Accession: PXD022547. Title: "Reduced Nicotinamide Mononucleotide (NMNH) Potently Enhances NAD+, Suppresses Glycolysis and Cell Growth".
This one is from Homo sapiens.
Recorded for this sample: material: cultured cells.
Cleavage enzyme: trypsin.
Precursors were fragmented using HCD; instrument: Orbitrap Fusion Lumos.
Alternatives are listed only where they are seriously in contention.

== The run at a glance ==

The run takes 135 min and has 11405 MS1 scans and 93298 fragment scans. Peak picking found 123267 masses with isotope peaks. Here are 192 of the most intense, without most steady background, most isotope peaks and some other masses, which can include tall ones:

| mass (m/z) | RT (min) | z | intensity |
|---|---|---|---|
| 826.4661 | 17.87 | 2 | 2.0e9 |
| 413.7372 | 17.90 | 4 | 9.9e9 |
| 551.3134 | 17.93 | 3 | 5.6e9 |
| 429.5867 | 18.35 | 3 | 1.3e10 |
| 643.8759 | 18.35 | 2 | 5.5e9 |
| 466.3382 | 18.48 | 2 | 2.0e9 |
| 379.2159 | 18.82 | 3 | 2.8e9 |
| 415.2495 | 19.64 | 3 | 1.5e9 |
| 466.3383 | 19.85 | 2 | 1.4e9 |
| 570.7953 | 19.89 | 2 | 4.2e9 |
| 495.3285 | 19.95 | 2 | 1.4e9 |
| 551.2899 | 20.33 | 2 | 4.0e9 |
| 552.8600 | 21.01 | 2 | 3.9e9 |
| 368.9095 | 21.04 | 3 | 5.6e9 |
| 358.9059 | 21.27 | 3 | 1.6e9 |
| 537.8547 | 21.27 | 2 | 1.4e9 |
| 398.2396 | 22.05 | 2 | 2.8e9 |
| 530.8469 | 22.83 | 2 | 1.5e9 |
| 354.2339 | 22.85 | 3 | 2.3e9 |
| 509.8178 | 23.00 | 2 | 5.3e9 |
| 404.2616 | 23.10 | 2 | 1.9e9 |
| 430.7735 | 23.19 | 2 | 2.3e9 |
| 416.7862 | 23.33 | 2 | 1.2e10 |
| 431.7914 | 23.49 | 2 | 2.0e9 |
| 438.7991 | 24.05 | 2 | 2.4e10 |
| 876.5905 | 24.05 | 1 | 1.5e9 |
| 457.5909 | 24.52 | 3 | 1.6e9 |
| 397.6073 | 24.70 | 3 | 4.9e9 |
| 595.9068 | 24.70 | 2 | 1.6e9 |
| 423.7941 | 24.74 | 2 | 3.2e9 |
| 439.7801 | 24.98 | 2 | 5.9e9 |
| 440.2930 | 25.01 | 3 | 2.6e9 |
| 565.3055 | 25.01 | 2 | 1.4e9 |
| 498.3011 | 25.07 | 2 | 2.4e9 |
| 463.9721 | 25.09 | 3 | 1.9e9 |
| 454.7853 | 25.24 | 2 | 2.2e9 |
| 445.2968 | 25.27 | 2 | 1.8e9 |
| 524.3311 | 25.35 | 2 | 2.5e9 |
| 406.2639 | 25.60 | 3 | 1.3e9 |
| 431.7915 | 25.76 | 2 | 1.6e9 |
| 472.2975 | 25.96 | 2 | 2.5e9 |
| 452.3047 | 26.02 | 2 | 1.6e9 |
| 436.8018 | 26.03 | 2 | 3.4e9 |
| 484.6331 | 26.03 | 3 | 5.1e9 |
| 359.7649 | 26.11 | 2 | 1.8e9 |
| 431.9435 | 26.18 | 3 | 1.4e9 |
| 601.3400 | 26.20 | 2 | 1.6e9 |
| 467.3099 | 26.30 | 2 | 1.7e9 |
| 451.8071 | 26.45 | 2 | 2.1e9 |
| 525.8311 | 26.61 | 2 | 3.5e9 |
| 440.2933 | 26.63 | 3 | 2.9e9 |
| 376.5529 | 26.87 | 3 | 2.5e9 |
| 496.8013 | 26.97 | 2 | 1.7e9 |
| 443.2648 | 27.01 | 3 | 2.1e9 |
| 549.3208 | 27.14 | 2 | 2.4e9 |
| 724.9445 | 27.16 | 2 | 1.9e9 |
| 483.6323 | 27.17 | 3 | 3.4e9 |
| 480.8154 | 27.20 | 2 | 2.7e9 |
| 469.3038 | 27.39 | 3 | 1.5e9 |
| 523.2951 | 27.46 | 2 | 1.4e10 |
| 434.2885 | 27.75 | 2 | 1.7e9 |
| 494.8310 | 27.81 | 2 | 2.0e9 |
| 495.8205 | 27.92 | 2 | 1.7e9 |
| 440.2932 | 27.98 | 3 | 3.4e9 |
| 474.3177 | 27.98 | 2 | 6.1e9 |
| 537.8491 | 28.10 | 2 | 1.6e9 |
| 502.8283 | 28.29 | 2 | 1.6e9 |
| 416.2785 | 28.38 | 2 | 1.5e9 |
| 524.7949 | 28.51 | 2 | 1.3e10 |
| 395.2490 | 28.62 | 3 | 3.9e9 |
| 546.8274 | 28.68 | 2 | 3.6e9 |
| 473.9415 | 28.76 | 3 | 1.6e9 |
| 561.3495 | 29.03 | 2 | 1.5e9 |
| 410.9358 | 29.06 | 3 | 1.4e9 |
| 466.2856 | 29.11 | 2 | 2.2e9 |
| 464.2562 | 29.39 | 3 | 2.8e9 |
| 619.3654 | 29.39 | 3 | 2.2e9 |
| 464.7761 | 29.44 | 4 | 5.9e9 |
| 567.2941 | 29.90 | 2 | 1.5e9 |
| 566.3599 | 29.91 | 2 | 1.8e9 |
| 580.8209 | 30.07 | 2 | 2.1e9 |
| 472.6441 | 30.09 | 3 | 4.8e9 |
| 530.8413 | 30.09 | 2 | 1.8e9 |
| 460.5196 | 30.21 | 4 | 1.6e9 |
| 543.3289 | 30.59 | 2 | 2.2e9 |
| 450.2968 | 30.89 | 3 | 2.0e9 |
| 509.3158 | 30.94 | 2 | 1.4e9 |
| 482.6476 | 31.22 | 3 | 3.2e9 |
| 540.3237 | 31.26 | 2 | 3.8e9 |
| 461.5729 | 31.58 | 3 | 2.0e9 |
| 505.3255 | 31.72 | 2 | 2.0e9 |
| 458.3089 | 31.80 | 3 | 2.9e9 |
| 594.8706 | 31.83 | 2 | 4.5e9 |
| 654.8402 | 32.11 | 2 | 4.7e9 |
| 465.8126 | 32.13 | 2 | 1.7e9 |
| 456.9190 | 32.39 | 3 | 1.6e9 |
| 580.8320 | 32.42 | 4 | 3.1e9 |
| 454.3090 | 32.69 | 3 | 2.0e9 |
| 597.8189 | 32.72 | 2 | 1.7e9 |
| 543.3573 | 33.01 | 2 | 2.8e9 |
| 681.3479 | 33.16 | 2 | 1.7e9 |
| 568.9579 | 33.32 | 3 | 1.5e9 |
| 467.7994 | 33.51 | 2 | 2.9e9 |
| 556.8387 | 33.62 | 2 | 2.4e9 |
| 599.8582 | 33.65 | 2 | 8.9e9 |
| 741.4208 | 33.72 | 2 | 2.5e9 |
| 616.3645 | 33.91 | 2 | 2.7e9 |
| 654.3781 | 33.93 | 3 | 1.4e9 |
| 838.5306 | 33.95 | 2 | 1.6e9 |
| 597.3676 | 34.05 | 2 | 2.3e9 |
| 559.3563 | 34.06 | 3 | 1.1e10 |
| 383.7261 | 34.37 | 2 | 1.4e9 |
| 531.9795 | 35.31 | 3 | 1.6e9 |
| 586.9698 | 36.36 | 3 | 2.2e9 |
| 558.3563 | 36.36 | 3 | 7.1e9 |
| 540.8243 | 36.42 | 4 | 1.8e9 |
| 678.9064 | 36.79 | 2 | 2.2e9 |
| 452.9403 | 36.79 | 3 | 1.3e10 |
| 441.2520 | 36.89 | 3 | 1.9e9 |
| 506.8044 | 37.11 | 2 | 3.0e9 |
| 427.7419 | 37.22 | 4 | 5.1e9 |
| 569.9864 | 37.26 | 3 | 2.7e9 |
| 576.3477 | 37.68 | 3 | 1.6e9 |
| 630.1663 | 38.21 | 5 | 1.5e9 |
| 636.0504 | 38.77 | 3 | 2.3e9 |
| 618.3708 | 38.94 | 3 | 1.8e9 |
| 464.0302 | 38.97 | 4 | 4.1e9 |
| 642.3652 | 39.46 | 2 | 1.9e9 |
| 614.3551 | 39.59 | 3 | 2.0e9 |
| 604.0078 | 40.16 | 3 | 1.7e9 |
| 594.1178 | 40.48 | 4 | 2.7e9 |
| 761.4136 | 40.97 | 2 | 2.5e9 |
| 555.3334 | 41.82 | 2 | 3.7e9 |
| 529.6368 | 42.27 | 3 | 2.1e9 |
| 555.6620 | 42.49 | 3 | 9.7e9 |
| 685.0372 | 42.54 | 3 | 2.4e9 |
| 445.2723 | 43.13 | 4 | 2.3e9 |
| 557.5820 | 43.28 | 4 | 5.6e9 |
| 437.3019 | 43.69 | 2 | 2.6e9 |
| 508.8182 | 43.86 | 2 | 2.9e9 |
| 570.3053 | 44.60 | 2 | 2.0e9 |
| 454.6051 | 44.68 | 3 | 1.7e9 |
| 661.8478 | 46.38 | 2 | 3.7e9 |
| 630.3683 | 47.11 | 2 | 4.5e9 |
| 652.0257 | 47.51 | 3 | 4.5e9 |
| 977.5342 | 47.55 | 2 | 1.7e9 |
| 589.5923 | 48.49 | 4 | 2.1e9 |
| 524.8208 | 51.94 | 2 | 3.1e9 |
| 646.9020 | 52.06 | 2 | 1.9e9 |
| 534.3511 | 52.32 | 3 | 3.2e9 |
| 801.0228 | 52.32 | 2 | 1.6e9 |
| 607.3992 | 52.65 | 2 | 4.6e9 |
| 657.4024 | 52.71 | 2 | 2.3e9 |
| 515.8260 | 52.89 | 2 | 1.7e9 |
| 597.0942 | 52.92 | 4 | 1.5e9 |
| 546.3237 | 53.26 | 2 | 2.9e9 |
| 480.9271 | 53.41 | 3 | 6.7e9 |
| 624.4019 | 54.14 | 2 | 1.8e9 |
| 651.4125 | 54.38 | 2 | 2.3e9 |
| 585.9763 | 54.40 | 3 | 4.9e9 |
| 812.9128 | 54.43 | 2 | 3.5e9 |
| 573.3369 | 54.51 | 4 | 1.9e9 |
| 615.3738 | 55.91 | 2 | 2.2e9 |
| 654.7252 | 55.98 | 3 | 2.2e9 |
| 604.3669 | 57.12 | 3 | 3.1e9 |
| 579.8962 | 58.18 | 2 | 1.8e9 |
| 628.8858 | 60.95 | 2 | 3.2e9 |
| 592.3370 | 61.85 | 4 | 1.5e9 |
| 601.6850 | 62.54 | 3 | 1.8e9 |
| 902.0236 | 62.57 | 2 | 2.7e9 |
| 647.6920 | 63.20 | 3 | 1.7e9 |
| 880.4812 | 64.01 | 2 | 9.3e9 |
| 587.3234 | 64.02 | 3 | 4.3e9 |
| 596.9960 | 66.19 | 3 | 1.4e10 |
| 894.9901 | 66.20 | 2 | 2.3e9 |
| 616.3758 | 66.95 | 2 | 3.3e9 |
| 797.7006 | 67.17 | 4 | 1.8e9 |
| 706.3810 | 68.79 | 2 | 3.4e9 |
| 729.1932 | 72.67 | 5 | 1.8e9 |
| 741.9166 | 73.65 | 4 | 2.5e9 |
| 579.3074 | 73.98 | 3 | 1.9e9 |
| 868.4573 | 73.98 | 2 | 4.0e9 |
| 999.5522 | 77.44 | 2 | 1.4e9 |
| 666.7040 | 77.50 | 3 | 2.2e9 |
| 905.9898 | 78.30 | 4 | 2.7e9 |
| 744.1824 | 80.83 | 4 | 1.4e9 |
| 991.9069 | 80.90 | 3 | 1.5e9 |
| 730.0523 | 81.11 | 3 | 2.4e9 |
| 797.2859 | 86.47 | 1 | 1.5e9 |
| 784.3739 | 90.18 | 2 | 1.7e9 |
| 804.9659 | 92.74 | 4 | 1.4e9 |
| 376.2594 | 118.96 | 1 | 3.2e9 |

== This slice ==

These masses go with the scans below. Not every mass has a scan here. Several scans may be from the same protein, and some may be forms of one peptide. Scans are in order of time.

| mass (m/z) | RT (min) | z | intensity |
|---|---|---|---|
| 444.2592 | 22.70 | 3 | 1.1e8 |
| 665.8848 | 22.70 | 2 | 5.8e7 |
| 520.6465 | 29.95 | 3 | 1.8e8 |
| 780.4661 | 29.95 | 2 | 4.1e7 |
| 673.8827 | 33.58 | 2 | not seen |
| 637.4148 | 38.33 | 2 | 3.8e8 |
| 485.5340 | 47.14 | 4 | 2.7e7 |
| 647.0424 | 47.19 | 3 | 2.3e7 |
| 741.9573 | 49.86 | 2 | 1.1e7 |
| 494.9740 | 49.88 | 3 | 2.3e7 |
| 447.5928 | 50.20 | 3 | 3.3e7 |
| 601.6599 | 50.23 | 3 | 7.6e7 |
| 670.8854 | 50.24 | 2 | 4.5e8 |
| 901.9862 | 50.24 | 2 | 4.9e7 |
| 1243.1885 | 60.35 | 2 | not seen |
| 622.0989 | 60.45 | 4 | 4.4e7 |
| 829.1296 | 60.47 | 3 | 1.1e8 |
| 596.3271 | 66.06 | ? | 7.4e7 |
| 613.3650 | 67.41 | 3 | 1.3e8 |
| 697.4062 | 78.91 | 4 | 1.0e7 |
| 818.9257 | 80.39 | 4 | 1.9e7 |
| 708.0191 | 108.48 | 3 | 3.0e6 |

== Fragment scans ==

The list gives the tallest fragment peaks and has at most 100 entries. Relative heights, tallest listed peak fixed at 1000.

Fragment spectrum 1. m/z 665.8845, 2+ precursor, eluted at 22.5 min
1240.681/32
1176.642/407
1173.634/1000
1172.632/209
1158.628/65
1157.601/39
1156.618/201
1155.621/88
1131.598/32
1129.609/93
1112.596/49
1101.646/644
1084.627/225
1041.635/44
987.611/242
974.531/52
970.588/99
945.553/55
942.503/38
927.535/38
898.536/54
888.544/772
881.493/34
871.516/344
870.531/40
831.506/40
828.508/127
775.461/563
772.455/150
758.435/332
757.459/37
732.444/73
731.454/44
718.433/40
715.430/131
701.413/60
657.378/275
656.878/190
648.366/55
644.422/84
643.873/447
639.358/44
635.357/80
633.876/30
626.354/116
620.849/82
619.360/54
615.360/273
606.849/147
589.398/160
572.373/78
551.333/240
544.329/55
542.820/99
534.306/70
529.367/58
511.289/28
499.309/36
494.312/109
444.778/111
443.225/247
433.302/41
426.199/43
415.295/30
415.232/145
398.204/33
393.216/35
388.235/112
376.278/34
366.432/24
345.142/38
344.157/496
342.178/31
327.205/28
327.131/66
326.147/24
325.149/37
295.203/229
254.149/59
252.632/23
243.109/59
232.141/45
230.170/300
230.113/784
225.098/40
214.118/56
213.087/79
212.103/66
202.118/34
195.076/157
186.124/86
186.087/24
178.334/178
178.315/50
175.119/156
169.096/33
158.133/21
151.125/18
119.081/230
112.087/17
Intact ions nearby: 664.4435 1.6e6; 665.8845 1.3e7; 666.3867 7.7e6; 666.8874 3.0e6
Peak annotations: immonium R-NH3 = 112.087, y1 = 175.119, internal NV-CO = 186.124, a2 = 202.118, b2-H2O = 212.103, b2-NH3 = 213.087, internal NV = 214.118, b2 = 230.113, tag ion = 230.170, y2 = 232.141, internal QN = 243.109, b3-H2O = 326.147, b3-NH3 = 327.131, internal NVL = 327.205, internal QNV = 342.178, b3 = 344.157, y5^2 = 388.235, a4 = 415.232, b4-NH3 = 426.199, b4 = 443.225, y6^2 = 444.778, y7^2 = 494.312, y8-NH3^2 = 542.820, internal GEK[TMT6plex] = 544.329, y8^2 = 551.333, y3-NH3 = 572.373, y3 = 589.398, y9-NH3^2 = 606.849, y9^2 = 615.360, p-H2O^2 = 656.878, p-NH3^2 = 657.378, y4-NH3 = 701.413, y4 = 718.433, y5-H2O = 757.459, y5-NH3 = 758.435, y5 = 775.461, y6-H2O = 870.531, y6-NH3 = 871.516, y6 = 888.544, y7-NH3 = 970.588, y7 = 987.611, y8-NH3 = 1084.627, y8 = 1101.646
What it could be:
- TQNVLGEK[TMT6plex]GR, 0.99
From: Small ribosomal subunit protein uS3 (RPS3, P23396)

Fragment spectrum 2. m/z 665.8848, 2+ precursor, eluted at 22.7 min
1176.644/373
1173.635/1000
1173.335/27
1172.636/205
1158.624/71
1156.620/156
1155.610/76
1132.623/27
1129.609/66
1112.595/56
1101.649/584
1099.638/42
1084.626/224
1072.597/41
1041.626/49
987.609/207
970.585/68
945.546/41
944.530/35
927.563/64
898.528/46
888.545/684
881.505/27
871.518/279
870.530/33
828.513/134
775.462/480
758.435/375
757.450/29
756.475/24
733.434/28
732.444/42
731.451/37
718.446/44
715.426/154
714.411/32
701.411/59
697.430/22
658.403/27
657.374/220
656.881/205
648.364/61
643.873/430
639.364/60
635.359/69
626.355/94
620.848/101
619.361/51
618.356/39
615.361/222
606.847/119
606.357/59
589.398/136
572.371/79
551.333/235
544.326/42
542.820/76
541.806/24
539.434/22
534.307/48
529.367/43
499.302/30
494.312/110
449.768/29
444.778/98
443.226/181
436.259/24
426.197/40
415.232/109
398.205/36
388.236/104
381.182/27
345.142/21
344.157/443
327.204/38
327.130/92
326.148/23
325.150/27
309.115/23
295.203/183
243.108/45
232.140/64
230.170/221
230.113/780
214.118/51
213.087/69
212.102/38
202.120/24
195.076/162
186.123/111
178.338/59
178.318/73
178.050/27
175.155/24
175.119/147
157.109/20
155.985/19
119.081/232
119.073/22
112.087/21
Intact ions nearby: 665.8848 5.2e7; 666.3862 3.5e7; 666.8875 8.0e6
The same precursor as scan 1 and at about the same time. Recurring here: that scan's y5^2, y6, y6^2, y7, y7^2, y8, y8^2 and y9^2.
Peak annotations: immonium R-NH3 = 112.087, y1-H2O = 157.109, y1 = 175.119, internal NV-CO = 186.123, a2 = 202.120, b2-H2O = 212.102, b2-NH3 = 213.087, internal NV = 214.118, b2 = 230.113, tag ion = 230.170, y2 = 232.140, internal QN = 243.108, b3-H2O = 326.148, b3-NH3 = 327.130, internal NVL = 327.204, b3 = 344.157, y5^2 = 388.236, a4 = 415.232, b4-NH3 = 426.197, y6-NH3^2 = 436.259, b4 = 443.226, y6^2 = 444.778, y7^2 = 494.312, b8-NH3^2 = 541.806, y8-NH3^2 = 542.820, internal GEK[TMT6plex] = 544.326, y8^2 = 551.333, y3-NH3 = 572.371, y3 = 589.398, y9-H2O^2 = 606.357, y9-NH3^2 = 606.847, y9^2 = 615.361, p-H2O^2 = 656.881, p-NH3^2 = 657.374, y4-NH3 = 701.411, y4 = 718.446, y5-H2O = 757.450, y5-NH3 = 758.435, y5 = 775.462, y6-H2O = 870.530, y6-NH3 = 871.518, y6 = 888.545, y7-NH3 = 970.585, y7 = 987.609, y8-NH3 = 1084.626, b8 = 1099.638, y8 = 1101.649
What it could be:
- TQNVLGEK[TMT6plex]GR, 0.99
From: Small ribosomal subunit protein uS3 (RPS3, P23396)

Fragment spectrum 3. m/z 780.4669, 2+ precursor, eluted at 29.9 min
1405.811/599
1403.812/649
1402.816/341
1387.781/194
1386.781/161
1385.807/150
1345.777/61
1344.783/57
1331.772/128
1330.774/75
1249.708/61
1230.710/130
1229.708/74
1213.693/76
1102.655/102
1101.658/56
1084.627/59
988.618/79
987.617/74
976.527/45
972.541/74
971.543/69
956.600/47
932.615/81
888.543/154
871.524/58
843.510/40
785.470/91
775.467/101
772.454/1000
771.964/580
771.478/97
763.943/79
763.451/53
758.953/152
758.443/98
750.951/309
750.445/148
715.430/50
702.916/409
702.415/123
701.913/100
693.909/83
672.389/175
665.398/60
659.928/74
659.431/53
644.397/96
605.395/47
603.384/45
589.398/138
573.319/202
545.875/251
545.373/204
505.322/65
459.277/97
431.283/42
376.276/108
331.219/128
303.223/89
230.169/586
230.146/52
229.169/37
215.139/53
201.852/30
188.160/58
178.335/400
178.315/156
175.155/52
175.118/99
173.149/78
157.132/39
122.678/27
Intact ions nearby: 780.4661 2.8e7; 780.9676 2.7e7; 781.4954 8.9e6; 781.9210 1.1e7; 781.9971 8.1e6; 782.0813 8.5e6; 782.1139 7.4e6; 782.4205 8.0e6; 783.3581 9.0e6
Relative to scan 2, the neutral mass is about 229.16 Da heavier. The peaks in common include scan 2's y1, y3, y5, y6, y7 and y8. Shifted by that mass: scan 2's b2 to 459.277, b3 to 573.319, b4 to 672.389.
Peak annotations: y1 = 175.118, tag ion = 230.169, a1 = 303.223, b1 = 331.219, a2 = 431.283, b2 = 459.277, b3 = 573.319, y3 = 589.398, a4 = 644.397, b4 = 672.389, y5-NH3 = 758.443, p-NH3^2 = 771.964, y5 = 775.467, b5 = 785.470, y6-NH3 = 871.524, y6 = 888.543, b7 = 971.543, b7 isotope = 972.541, y7 = 987.617, y7 isotope = 988.618, y8-NH3 = 1084.627, y8 = 1101.658, y9 = 1229.708, b9 = 1385.807
What it could be:
- [TMT6plex]-TQNVLGEK[TMT6plex]GR, 0.99
From: Small ribosomal subunit protein uS3 (RPS3, P23396)

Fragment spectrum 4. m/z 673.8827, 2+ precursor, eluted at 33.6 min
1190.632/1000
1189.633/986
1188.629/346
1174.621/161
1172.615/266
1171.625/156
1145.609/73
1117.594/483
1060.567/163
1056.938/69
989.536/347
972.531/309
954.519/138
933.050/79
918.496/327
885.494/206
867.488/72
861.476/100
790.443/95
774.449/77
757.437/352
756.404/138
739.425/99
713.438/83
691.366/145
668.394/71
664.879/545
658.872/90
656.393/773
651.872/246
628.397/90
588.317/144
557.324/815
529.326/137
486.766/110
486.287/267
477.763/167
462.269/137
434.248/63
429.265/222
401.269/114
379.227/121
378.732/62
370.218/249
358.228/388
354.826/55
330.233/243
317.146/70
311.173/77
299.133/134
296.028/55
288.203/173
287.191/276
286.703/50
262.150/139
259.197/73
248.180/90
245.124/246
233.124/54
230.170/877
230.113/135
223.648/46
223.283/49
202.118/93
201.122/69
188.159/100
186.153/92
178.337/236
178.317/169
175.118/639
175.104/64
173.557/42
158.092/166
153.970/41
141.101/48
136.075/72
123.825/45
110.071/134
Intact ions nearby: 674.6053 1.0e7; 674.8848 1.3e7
Peak annotations: y1-NH3 = 158.092, y1 = 175.118, internal VT = 201.122, internal TQ-CO = 202.118, internal TQ = 230.113, tag ion = 230.170, y2-NH3 = 245.124, a1 = 259.197, y2 = 262.150, b1 = 287.191, internal TQS-H2O = 299.133, internal TQS = 317.146, a2 = 330.233, b2 = 358.228, a3 = 401.269, b3 = 429.265, y4 = 462.269, b4 = 486.287, a5 = 529.326, b5 = 557.324, a6 = 628.397, b6 = 656.393, p-H2O^2 = 664.879, y6 = 691.366, b7-H2O = 739.425, b7 = 757.437, y7 = 790.443, y8 = 861.476, b8-H2O = 867.488, b8 = 885.494, y9 = 918.496, b9-H2O = 954.519, b9 = 972.531, y10 = 989.536, y11 = 1060.567
What it could be:
- [TMT6plex]-GAAGAVTQSLSR, 0.99
From: Transcription initiation factor TFIID subunit 4 (TAF4, O00268)

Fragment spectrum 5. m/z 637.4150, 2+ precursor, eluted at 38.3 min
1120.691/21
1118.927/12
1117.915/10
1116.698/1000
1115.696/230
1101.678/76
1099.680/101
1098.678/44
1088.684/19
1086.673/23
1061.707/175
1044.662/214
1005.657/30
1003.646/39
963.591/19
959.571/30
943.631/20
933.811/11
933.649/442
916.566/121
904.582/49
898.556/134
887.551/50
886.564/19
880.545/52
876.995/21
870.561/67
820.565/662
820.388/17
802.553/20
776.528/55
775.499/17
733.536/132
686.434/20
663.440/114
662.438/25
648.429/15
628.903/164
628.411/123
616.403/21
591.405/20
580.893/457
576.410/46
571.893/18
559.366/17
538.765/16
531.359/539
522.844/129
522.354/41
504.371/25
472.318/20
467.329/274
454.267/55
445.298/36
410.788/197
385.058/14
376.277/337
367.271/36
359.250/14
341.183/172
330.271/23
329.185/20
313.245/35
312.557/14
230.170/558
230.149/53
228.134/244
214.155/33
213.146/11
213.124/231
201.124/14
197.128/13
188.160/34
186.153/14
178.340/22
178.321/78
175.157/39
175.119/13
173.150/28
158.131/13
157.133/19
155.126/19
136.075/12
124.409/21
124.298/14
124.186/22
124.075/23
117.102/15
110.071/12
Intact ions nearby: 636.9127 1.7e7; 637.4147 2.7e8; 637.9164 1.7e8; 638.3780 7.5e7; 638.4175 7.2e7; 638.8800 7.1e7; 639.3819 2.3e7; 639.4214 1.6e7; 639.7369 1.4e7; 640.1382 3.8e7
Peak annotations: internal IS = 201.124, b2 = 213.124, internal VQ = 228.134, tag ion = 230.170, internal QIS = 329.185, b3 = 341.183, y1-NH3 = 359.250, y1 = 376.277, internal SK[TMT6plex] = 445.298, b4 = 454.267, y4^2 = 467.329, y5-H2O^2 = 522.354, y5-NH3^2 = 522.844, y5^2 = 531.359, y6-H2O^2 = 571.893, y6^2 = 580.893, p-H2O^2 = 628.411, p-NH3^2 = 628.903, y2 = 733.536, y3-H2O = 802.553, y3 = 820.565, a6 = 870.561, b6-H2O = 880.545, b6 = 898.556, y4 = 933.649, y5 = 1061.707
What it could be:
- [Acetyl]-AVQISK[TMT6plex]K[TMT6plex], 0.99
From: Small ribosomal subunit protein uS3 (RPS3, P23396)

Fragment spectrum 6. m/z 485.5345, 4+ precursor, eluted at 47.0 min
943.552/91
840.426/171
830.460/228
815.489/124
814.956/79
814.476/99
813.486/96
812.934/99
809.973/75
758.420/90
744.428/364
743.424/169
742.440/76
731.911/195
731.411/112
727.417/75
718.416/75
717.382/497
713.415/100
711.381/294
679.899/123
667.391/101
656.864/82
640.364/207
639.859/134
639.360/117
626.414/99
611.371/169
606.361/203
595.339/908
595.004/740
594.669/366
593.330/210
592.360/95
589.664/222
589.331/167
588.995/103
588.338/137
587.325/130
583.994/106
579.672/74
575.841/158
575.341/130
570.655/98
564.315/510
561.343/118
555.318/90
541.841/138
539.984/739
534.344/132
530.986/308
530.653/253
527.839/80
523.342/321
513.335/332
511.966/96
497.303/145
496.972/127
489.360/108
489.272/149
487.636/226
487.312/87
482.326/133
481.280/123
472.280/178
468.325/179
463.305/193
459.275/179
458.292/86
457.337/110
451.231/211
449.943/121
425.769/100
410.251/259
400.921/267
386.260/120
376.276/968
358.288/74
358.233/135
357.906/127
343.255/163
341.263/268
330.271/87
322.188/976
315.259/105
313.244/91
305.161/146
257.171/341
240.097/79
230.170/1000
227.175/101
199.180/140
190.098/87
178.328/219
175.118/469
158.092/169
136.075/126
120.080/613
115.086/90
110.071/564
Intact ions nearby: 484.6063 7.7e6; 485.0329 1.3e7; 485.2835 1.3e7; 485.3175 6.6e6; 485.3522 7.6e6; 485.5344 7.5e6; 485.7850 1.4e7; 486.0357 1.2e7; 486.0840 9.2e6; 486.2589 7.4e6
Peak annotations: immonium F = 120.080, y1-NH3 = 158.092, y1 = 175.118, tag ion = 230.170, y2-NH3 = 305.161, a1 = 315.259, y2 = 322.188, b1 = 343.255, b6^3 = 410.251, y3 = 451.231, b7^3 = 459.275, p-NH3^4 = 481.280, b2-NH3 = 482.326, b8^3 = 496.972, b8^3 isotope = 497.303, b9^3 = 539.984, b5-NH3^2 = 541.841, y4 = 564.315, b6-NH3^2 = 606.361, b3-NH3 = 611.371, b7-NH3^2 = 679.899, y5 = 711.381, b4 = 742.440, y6 = 840.426
What it could be:
- [TMT6plex]-LRENK[TMT6plex]EFLEFR, 0.99
From: Protein NipSnap homolog 2 (NIPSNAP2, O75323)
Apparently also in the isolation window: [TMT6plex]-QMVEILHK[TMT6plex] (3+, m/z 485.96): y1 = 376.276, b2 = 489.272, y2 = 513.335, b3 = 588.338, y3 = 626.414, b4 = 717.382, b5 = 830.460, b6 = 943.552

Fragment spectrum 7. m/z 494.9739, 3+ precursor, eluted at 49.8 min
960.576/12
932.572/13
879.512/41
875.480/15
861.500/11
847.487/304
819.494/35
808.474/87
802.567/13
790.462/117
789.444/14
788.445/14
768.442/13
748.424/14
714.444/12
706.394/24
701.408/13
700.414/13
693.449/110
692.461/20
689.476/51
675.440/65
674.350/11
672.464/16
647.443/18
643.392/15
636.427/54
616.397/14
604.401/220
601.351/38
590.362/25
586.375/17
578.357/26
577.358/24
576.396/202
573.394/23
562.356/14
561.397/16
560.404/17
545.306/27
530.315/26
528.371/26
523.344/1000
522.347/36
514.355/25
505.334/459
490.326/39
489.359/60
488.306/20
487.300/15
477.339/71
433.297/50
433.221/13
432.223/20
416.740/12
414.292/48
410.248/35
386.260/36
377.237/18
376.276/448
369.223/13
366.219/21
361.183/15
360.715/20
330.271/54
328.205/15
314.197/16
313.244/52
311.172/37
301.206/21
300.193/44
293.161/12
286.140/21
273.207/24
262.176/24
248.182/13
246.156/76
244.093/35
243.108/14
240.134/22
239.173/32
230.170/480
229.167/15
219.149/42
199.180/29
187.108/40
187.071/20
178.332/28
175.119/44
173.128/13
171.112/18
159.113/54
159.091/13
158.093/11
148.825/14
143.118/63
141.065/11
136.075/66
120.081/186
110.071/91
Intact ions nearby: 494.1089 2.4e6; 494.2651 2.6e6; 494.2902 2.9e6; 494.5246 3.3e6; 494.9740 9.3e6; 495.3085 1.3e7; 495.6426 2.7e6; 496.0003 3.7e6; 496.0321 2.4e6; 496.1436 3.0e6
Peak annotations: immonium F = 120.081, internal VA-CO = 143.118, internal VA = 171.112, internal AD = 187.071, tag ion = 230.170, internal ADG = 244.093, y2^2 = 262.176, internal VAD = 286.140, a1 = 330.271, y1 = 376.276, a2 = 477.339, b2-NH3 = 488.306, b2 = 505.334, y2 = 523.344, b3 = 604.401, y3 = 636.427, a4 = 647.443, b4 = 675.440, y4 = 693.449, b5 = 790.462, y5 = 808.474, a6 = 819.494, b6 = 847.487, y6-H2O = 861.500, y6 = 879.512, a7 = 932.572, b7 = 960.576
What it could be:
- K[TMT6plex]FVADGIFK[TMT6plex], 0.90
From: Small ribosomal subunit protein uS3 (RPS3, P23396)

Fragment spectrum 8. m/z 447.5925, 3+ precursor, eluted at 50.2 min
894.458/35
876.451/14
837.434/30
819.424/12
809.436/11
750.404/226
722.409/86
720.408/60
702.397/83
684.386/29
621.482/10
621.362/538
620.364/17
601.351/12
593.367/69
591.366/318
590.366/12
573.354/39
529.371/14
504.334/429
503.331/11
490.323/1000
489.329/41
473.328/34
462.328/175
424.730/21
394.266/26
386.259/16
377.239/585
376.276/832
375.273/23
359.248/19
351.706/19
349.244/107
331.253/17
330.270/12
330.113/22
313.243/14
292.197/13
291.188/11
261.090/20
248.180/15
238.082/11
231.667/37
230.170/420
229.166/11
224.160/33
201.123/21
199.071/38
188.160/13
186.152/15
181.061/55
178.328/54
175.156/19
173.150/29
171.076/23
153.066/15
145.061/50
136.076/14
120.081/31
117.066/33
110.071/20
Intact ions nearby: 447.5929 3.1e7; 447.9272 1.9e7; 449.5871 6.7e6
Peak annotations: internal SG-CO = 117.066, immonium F = 120.081, internal SG = 145.061, y2^2 = 224.160, tag ion = 230.170, internal ME = 261.090, a1 = 349.244, y5-H2O^2 = 351.706, y1-NH3 = 359.248, y1 = 376.276, b1 = 377.239, a2 = 462.328, b2 = 490.323, y3 = 504.334, y4-H2O = 573.354, y4 = 591.366, a3 = 593.367, b3 = 621.362, y5-H2O = 702.397, y5 = 720.408, a4 = 722.409, b4 = 750.404, a5 = 809.436, b5-H2O = 819.424, b5 = 837.434, b6-H2O = 876.451, b6 = 894.458
What it could be:
- [TMT6plex]-FIMESGAK[TMT6plex], 0.99
From: Small ribosomal subunit protein uS3 (RPS3, P23396)

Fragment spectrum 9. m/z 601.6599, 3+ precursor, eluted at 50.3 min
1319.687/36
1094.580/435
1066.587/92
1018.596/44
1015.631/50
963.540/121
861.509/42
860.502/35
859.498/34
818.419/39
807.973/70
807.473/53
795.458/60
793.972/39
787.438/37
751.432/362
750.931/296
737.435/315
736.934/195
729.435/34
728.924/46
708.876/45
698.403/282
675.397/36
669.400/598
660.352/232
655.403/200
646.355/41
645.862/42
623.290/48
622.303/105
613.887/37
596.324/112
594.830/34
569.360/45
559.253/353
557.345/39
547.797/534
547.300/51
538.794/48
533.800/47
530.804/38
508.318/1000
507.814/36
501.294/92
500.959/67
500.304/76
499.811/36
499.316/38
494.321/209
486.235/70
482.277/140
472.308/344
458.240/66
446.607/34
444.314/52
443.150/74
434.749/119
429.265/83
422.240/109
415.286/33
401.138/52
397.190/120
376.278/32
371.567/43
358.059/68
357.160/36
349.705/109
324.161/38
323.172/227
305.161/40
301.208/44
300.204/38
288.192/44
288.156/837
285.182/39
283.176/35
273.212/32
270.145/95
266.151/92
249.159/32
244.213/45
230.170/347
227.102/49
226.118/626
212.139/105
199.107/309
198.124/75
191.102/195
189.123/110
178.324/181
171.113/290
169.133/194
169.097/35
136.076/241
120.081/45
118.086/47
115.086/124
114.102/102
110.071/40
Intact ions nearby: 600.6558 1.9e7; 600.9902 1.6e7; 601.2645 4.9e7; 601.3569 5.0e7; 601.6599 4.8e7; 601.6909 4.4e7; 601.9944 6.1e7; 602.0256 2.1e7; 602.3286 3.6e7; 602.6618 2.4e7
Peak annotations: y2 = 191.102, tag ion = 230.170, internal PPA = 266.151, y3-H2O = 270.145, b4^2 = 285.182, y3 = 288.156, internal PQP = 323.172, b5^2 = 349.705, internal MPQ = 357.160, internal PPAM = 397.190, internal PQPV = 422.240, a3 = 444.314, b3 = 472.308, b8^2 = 482.277, b9-H2O^2 = 538.794, b9^2 = 547.797, b4 = 569.360, b10^2 = 596.324, internal PPAMPQ = 622.303, b11^2 = 660.352, b5 = 698.403, b12^2 = 708.876, b6 = 795.458, b8 = 963.540, a9 = 1066.587, b9 = 1094.580, b11 = 1319.687
What it could be:
- GGK[TMT6plex]PEPPAMPQPVPTA, 0.99
From: Small ribosomal subunit protein uS3 (RPS3, P23396)

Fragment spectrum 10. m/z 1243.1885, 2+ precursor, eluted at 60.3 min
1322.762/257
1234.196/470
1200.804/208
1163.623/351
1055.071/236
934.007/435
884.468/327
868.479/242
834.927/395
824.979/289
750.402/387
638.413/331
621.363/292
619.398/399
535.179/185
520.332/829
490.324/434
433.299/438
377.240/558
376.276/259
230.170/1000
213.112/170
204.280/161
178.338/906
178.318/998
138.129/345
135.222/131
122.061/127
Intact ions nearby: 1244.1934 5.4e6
Relative to scan 8, the neutral mass is about 1144.61 Da heavier. Shared peaks include that scan's b1, b2, b3, b4 and y1.
Peak annotations: tag ion = 230.170, y1 = 376.276, b1 = 377.240, y2 = 433.299, b2 = 490.324, y3 = 520.332, y4 = 619.398, b3 = 621.363, b4 = 750.402, y12^2 = 824.979, b11^2 = 834.927, y13^2 = 868.479, b12^2 = 884.468, b13^2 = 934.007, y16^2 = 1055.071, y9 = 1163.623, p-H2O^2 = 1234.196, b8 = 1322.762
What it could be:
- [TMT6plex]-FIMESGAK[TMT6plex]GC[Carbamidomethyl]EVVVSGK[TMT6plex], 0.99
From: Small ribosomal subunit protein uS3 (RPS3, P23396)

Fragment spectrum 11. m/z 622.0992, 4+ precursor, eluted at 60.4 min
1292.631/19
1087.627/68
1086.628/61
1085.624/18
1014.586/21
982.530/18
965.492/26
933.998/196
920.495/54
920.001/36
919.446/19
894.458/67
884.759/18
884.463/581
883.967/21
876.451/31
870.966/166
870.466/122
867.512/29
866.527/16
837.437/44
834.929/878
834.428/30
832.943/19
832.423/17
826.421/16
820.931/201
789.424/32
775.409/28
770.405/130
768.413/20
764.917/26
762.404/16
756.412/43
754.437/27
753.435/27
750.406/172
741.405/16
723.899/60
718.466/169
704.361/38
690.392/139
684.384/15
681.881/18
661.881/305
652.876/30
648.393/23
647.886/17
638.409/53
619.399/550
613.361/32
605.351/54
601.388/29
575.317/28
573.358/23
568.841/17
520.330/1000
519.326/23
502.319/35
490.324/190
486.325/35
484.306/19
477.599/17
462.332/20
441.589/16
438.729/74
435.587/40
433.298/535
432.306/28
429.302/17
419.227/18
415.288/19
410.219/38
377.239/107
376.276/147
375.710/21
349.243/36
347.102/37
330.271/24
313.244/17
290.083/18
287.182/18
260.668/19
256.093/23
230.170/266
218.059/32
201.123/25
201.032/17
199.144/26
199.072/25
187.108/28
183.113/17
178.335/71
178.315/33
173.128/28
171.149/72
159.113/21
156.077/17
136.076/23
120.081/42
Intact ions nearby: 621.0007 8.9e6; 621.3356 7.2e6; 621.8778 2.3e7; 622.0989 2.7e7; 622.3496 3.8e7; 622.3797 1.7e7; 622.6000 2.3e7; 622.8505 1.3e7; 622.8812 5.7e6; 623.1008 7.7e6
Same neutral mass as scan 10, at another charge and at about the same time. The peaks in common include scan 10's b4, b11^2, b12^2, b13^2, y1, y2, y3 and y4.
Peak annotations: immonium F = 120.081, internal VS-CO = 159.113, internal VV-CO = 171.149, internal VS = 187.108, internal VV = 199.144, internal GC[Carbamidomethyl] = 218.059, tag ion = 230.170, y3^2 = 260.668, internal C[Carbamidomethyl]E = 290.083, internal GC[Carbamidomethyl]E = 347.102, a1 = 349.243, y1 = 376.276, b1 = 377.239, y2-H2O = 415.288, internal AK[TMT6plex] = 429.302, y2 = 433.298, a2 = 462.332, internal GAK[TMT6plex] = 486.325, b2 = 490.324, y3-H2O = 502.319, y3 = 520.330, internal SGAK[TMT6plex] = 573.358, internal K[TMT6plex]GC[Carbamidomethyl] = 575.317, y4-H2O = 601.388, y4 = 619.399, b8-H2O^2 = 652.876, b8^2 = 661.881, b9-NH3^2 = 681.881, b9^2 = 690.392, internal K[TMT6plex]GC[Carbamidomethyl]E = 704.361, y5 = 718.466, b4 = 750.406, b10^2 = 770.405, b11-NH3^2 = 826.421, b11^2 = 834.929, b5 = 837.437, b6-H2O = 876.451, b12^2 = 884.463, b6 = 894.458, b13^2 = 933.998, b7 = 965.492
What it could be:
- [TMT6plex]-FIMESGAK[TMT6plex]GC[Carbamidomethyl]EVVVSGK[TMT6plex], 0.99
From: Small ribosomal subunit protein uS3 (RPS3, P23396)

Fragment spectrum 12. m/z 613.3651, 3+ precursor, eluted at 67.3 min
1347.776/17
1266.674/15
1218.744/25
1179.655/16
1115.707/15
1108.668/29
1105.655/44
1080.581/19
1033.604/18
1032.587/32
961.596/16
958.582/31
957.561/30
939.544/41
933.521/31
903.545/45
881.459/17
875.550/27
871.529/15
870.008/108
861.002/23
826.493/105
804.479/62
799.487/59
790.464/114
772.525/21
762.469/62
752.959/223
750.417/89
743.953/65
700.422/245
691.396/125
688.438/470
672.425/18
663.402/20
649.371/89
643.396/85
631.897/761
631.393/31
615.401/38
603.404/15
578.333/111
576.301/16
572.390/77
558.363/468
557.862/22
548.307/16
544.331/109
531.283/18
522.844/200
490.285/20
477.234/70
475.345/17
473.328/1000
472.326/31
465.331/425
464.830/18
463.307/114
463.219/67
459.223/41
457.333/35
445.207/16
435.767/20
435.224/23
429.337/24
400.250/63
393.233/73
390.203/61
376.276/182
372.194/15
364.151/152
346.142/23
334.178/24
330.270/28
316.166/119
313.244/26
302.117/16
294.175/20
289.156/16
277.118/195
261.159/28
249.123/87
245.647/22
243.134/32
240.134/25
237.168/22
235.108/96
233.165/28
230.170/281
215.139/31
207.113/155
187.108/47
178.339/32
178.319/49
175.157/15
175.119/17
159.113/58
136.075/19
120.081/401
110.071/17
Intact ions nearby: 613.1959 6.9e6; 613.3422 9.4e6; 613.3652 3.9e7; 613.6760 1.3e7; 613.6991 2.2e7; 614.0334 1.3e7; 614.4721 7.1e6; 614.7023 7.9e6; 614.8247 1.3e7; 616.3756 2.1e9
Peak annotations: none made
What it could be: unidentified

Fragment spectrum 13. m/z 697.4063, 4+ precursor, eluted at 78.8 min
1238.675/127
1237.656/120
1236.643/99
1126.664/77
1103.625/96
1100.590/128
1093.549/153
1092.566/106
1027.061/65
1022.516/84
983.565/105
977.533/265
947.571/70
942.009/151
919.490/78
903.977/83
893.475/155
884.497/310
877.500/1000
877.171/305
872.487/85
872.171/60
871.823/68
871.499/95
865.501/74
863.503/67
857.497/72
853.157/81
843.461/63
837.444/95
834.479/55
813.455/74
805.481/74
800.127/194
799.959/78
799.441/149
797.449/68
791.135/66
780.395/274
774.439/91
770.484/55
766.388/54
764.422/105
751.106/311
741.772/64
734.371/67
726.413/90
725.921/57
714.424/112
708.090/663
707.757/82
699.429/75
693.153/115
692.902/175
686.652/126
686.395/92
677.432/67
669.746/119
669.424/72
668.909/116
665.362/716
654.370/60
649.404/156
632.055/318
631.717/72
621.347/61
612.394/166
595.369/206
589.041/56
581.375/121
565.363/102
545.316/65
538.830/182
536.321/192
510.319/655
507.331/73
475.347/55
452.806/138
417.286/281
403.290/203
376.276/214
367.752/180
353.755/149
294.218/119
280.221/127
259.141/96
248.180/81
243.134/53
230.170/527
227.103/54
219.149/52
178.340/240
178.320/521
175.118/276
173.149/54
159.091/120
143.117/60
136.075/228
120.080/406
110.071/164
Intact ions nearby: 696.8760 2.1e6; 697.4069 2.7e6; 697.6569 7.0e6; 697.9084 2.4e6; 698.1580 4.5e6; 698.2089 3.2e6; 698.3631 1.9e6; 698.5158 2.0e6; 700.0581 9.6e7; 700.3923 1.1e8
Peak annotations: immonium F = 120.080, y1 = 175.118, tag ion = 230.170, internal EL = 243.134, y2-NH3 = 259.141, b1^2 = 294.218, b2^2 = 367.752, b3^2 = 417.286, b4^2 = 452.806, b5^2 = 510.319, y4 = 536.321, b6^2 = 538.830, b9^3 = 565.363, b10^3 = 589.041, b7^2 = 595.369, b11^3 = 632.055, y5 = 665.362, b8^2 = 668.909, b12^3 = 669.746, p-H2O^4 = 692.902, p-NH3^4 = 693.153, b13^3 = 708.090, y10^2 = 725.921, b14^3 = 751.106, y6 = 780.395, y11^2 = 799.441, b15^3 = 800.127, b17^3 = 871.499, y13^2 = 884.497, y7 = 893.475, y14^2 = 942.009, b11^2 = 947.571, y15^2 = 977.533, y8 = 1022.516, y16^2 = 1027.061, y9 = 1093.549, y17^2 = 1100.590
What it could be:
- [TMT6plex]-K[TMT6plex]FVADGIFK[TMT6plex]AELN[Deamidated]EFLTR, 0.99
From: Small ribosomal subunit protein uS3 (RPS3, P23396)

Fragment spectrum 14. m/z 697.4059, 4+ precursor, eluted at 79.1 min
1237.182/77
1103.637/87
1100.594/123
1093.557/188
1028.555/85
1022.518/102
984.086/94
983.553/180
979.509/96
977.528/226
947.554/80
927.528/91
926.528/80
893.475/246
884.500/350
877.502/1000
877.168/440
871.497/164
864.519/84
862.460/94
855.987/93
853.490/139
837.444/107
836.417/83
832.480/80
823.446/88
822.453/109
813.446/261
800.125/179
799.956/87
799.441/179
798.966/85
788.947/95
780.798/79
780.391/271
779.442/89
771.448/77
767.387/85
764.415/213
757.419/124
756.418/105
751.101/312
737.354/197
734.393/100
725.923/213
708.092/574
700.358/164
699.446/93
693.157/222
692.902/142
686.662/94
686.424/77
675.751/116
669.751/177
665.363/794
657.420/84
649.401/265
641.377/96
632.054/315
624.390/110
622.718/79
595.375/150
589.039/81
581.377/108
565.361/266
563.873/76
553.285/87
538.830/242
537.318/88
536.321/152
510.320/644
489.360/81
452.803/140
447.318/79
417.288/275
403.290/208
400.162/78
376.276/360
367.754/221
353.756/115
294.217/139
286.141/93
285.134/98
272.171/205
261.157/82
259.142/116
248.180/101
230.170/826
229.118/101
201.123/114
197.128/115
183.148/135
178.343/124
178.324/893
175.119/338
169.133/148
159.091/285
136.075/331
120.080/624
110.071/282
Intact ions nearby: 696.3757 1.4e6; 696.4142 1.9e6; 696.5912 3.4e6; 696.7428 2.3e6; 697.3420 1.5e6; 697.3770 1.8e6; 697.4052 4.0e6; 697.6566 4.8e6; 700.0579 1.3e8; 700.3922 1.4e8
The same precursor as scan 13 and at about the same time. Shared peaks include scan 13's y6, y7, y8, y9, y11^2, y13^2, y15^2 and y17^2.
Peak annotations: immonium F = 120.080, y1 = 175.119, internal LN[Deamidated]-CO = 201.123, internal LN[Deamidated] = 229.118, tag ion = 230.170, y2-NH3 = 259.142, internal VAD = 286.141, b1^2 = 294.217, b2^2 = 367.754, b3^2 = 417.288, b4^2 = 452.803, b5^2 = 510.320, y4 = 536.321, b6^2 = 538.830, b9^3 = 565.361, b10^3 = 589.039, b7^2 = 595.375, b11^3 = 632.054, y5 = 665.363, b12^3 = 669.751, p-H2O^4 = 692.902, p-NH3^4 = 693.157, b13^3 = 708.092, b14^3 = 751.101, y6 = 780.391, y11^2 = 799.441, b15^3 = 800.125, y12^2 = 855.987, b17^3 = 871.497, y13^2 = 884.500, y7 = 893.475, y15^2 = 977.528, y8 = 1022.518, y9 = 1093.557, y17^2 = 1100.594
What it could be:
- [TMT6plex]-K[TMT6plex]FVADGIFK[TMT6plex]AELN[Deamidated]EFLTR, 0.99
From: Small ribosomal subunit protein uS3 (RPS3, P23396)

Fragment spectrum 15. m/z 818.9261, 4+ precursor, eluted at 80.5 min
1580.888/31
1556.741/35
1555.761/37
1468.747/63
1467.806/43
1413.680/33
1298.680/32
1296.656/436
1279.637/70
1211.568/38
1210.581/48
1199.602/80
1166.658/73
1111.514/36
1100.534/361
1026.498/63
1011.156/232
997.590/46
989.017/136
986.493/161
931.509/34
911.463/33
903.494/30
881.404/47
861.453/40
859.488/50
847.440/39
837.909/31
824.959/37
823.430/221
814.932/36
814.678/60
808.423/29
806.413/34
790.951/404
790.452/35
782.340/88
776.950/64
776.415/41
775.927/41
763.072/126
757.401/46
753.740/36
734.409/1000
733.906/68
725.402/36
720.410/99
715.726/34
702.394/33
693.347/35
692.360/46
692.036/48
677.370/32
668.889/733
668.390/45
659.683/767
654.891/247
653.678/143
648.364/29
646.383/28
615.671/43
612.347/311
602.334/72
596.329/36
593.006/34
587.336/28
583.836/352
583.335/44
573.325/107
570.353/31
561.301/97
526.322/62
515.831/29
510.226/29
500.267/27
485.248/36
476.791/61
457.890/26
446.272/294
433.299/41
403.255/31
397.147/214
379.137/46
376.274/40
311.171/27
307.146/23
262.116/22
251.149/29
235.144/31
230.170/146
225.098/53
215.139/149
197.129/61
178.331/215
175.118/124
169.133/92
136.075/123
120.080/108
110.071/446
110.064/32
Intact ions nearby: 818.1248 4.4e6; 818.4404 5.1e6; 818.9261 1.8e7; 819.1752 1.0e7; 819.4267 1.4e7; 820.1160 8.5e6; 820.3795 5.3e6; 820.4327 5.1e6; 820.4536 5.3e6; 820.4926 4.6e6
Peak annotations: immonium H = 110.071, immonium F = 120.080, immonium Y = 136.075, internal PV-CO = 169.133, y1 = 175.118, internal PV = 197.129, internal HS = 225.098, tag ion = 230.170, internal IH = 251.149, internal PVN = 311.171, internal HSGD = 397.147, b3^2 = 403.255, y4 = 446.272, b4^2 = 476.791, b5^2 = 526.322, y5 = 561.301, b11^3 = 573.325, b6^2 = 583.836, b12^3 = 602.334, b7^2 = 612.347, b14^3 = 659.683, b8^2 = 668.889, b15^3 = 692.036, b9-H2O^2 = 725.402, b9^2 = 734.409, b17^3 = 763.072, b10^2 = 790.951, y7-NH3 = 806.413, p-NH3^4 = 814.678, p-NH3^4 isotope = 814.932, y7 = 823.430, y15-H2O^2 = 837.909, b11^2 = 859.488, b13^2 = 931.509, y8 = 986.493, b14^2 = 989.017, y9 = 1100.534, b6 = 1166.658, y10 = 1199.602, y11-NH3 = 1279.637, y11 = 1296.656, b9 = 1467.806, y14 = 1555.761, b10 = 1580.888
What it could be:
- [TMT6plex]-SMK[TMT6plex]FVDGLMIHSGDPVNYYVDTAVR, 0.99
From: Small ribosomal subunit protein uS3 (RPS3, P23396)

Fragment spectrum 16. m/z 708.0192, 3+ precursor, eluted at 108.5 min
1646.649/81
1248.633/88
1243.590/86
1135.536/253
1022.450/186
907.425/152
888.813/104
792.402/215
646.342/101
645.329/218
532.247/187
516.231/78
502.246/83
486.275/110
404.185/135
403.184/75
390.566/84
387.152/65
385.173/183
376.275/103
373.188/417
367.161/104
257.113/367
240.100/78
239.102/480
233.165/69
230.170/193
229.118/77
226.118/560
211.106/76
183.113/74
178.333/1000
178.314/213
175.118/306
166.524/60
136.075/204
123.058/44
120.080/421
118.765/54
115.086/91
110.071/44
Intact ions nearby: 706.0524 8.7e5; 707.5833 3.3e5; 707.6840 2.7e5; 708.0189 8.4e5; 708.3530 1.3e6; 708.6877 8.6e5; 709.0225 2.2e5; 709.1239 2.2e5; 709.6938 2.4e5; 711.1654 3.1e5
Peak annotations: none made
What it could be: no peptide assigned

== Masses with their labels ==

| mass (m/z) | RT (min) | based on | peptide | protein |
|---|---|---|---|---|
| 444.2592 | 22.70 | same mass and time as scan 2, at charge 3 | TQNVLGEK[TMT6plex]GR | RPS3 |
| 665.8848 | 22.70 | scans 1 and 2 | TQNVLGEK[TMT6plex]GR | RPS3 |
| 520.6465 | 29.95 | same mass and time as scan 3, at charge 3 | [TMT6plex]-TQNVLGEK[TMT6plex]GR | RPS3 |
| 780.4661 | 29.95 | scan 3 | [TMT6plex]-TQNVLGEK[TMT6plex]GR | RPS3 |
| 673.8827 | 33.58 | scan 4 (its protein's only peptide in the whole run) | [TMT6plex]-GAAGAVTQSLSR | TAF4 (rests on one peptide) |
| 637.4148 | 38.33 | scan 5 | [Acetyl]-AVQISK[TMT6plex]K[TMT6plex] | RPS3 |
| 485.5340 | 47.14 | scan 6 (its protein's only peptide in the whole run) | [TMT6plex]-LRENK[TMT6plex]EFLEFR | NIPSNAP2 (rests on one peptide) |
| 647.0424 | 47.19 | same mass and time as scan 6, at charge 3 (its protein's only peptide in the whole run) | [TMT6plex]-LRENK[TMT6plex]EFLEFR | NIPSNAP2 (rests on one peptide) |
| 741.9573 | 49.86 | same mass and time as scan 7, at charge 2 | K[TMT6plex]FVADGIFK[TMT6plex] | RPS3 |
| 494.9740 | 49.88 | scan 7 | K[TMT6plex]FVADGIFK[TMT6plex] | RPS3 |
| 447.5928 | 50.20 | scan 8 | [TMT6plex]-FIMESGAK[TMT6plex] | RPS3 |
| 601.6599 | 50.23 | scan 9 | GGK[TMT6plex]PEPPAMPQPVPTA | RPS3 |
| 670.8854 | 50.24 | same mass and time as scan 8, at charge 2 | [TMT6plex]-FIMESGAK[TMT6plex] | RPS3 |
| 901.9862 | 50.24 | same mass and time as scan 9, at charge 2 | GGK[TMT6plex]PEPPAMPQPVPTA | RPS3 |
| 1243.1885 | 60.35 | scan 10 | [TMT6plex]-FIMESGAK[TMT6plex]GC[Carbamidomethyl]EVVVSGK[TMT6plex] | RPS3 |
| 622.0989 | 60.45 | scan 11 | [TMT6plex]-FIMESGAK[TMT6plex]GC[Carbamidomethyl]EVVVSGK[TMT6plex] | RPS3 |
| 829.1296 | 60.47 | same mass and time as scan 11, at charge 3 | [TMT6plex]-FIMESGAK[TMT6plex]GC[Carbamidomethyl]EVVVSGK[TMT6plex] | RPS3 |
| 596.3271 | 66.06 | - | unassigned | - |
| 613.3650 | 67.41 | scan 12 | unassigned | - |
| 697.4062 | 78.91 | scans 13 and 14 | [TMT6plex]-K[TMT6plex]FVADGIFK[TMT6plex]AELN[Deamidated]EFLTR | RPS3 |
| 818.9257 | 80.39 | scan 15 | [TMT6plex]-SMK[TMT6plex]FVDGLMIHSGDPVNYYVDTAVR | RPS3 |
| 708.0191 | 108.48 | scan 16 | unassigned | - |

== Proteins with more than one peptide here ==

- Scans 1, 2, 3, 5, 7, 8, 9, 10, 11, 13, 14 and 15: 8 peptides of Small ribosomal subunit protein uS3 (RPS3, P23396). These scans cover residues 2-8, 10-27, 55-64, 125-141, 149-173 and 228-243 of its 243 residues.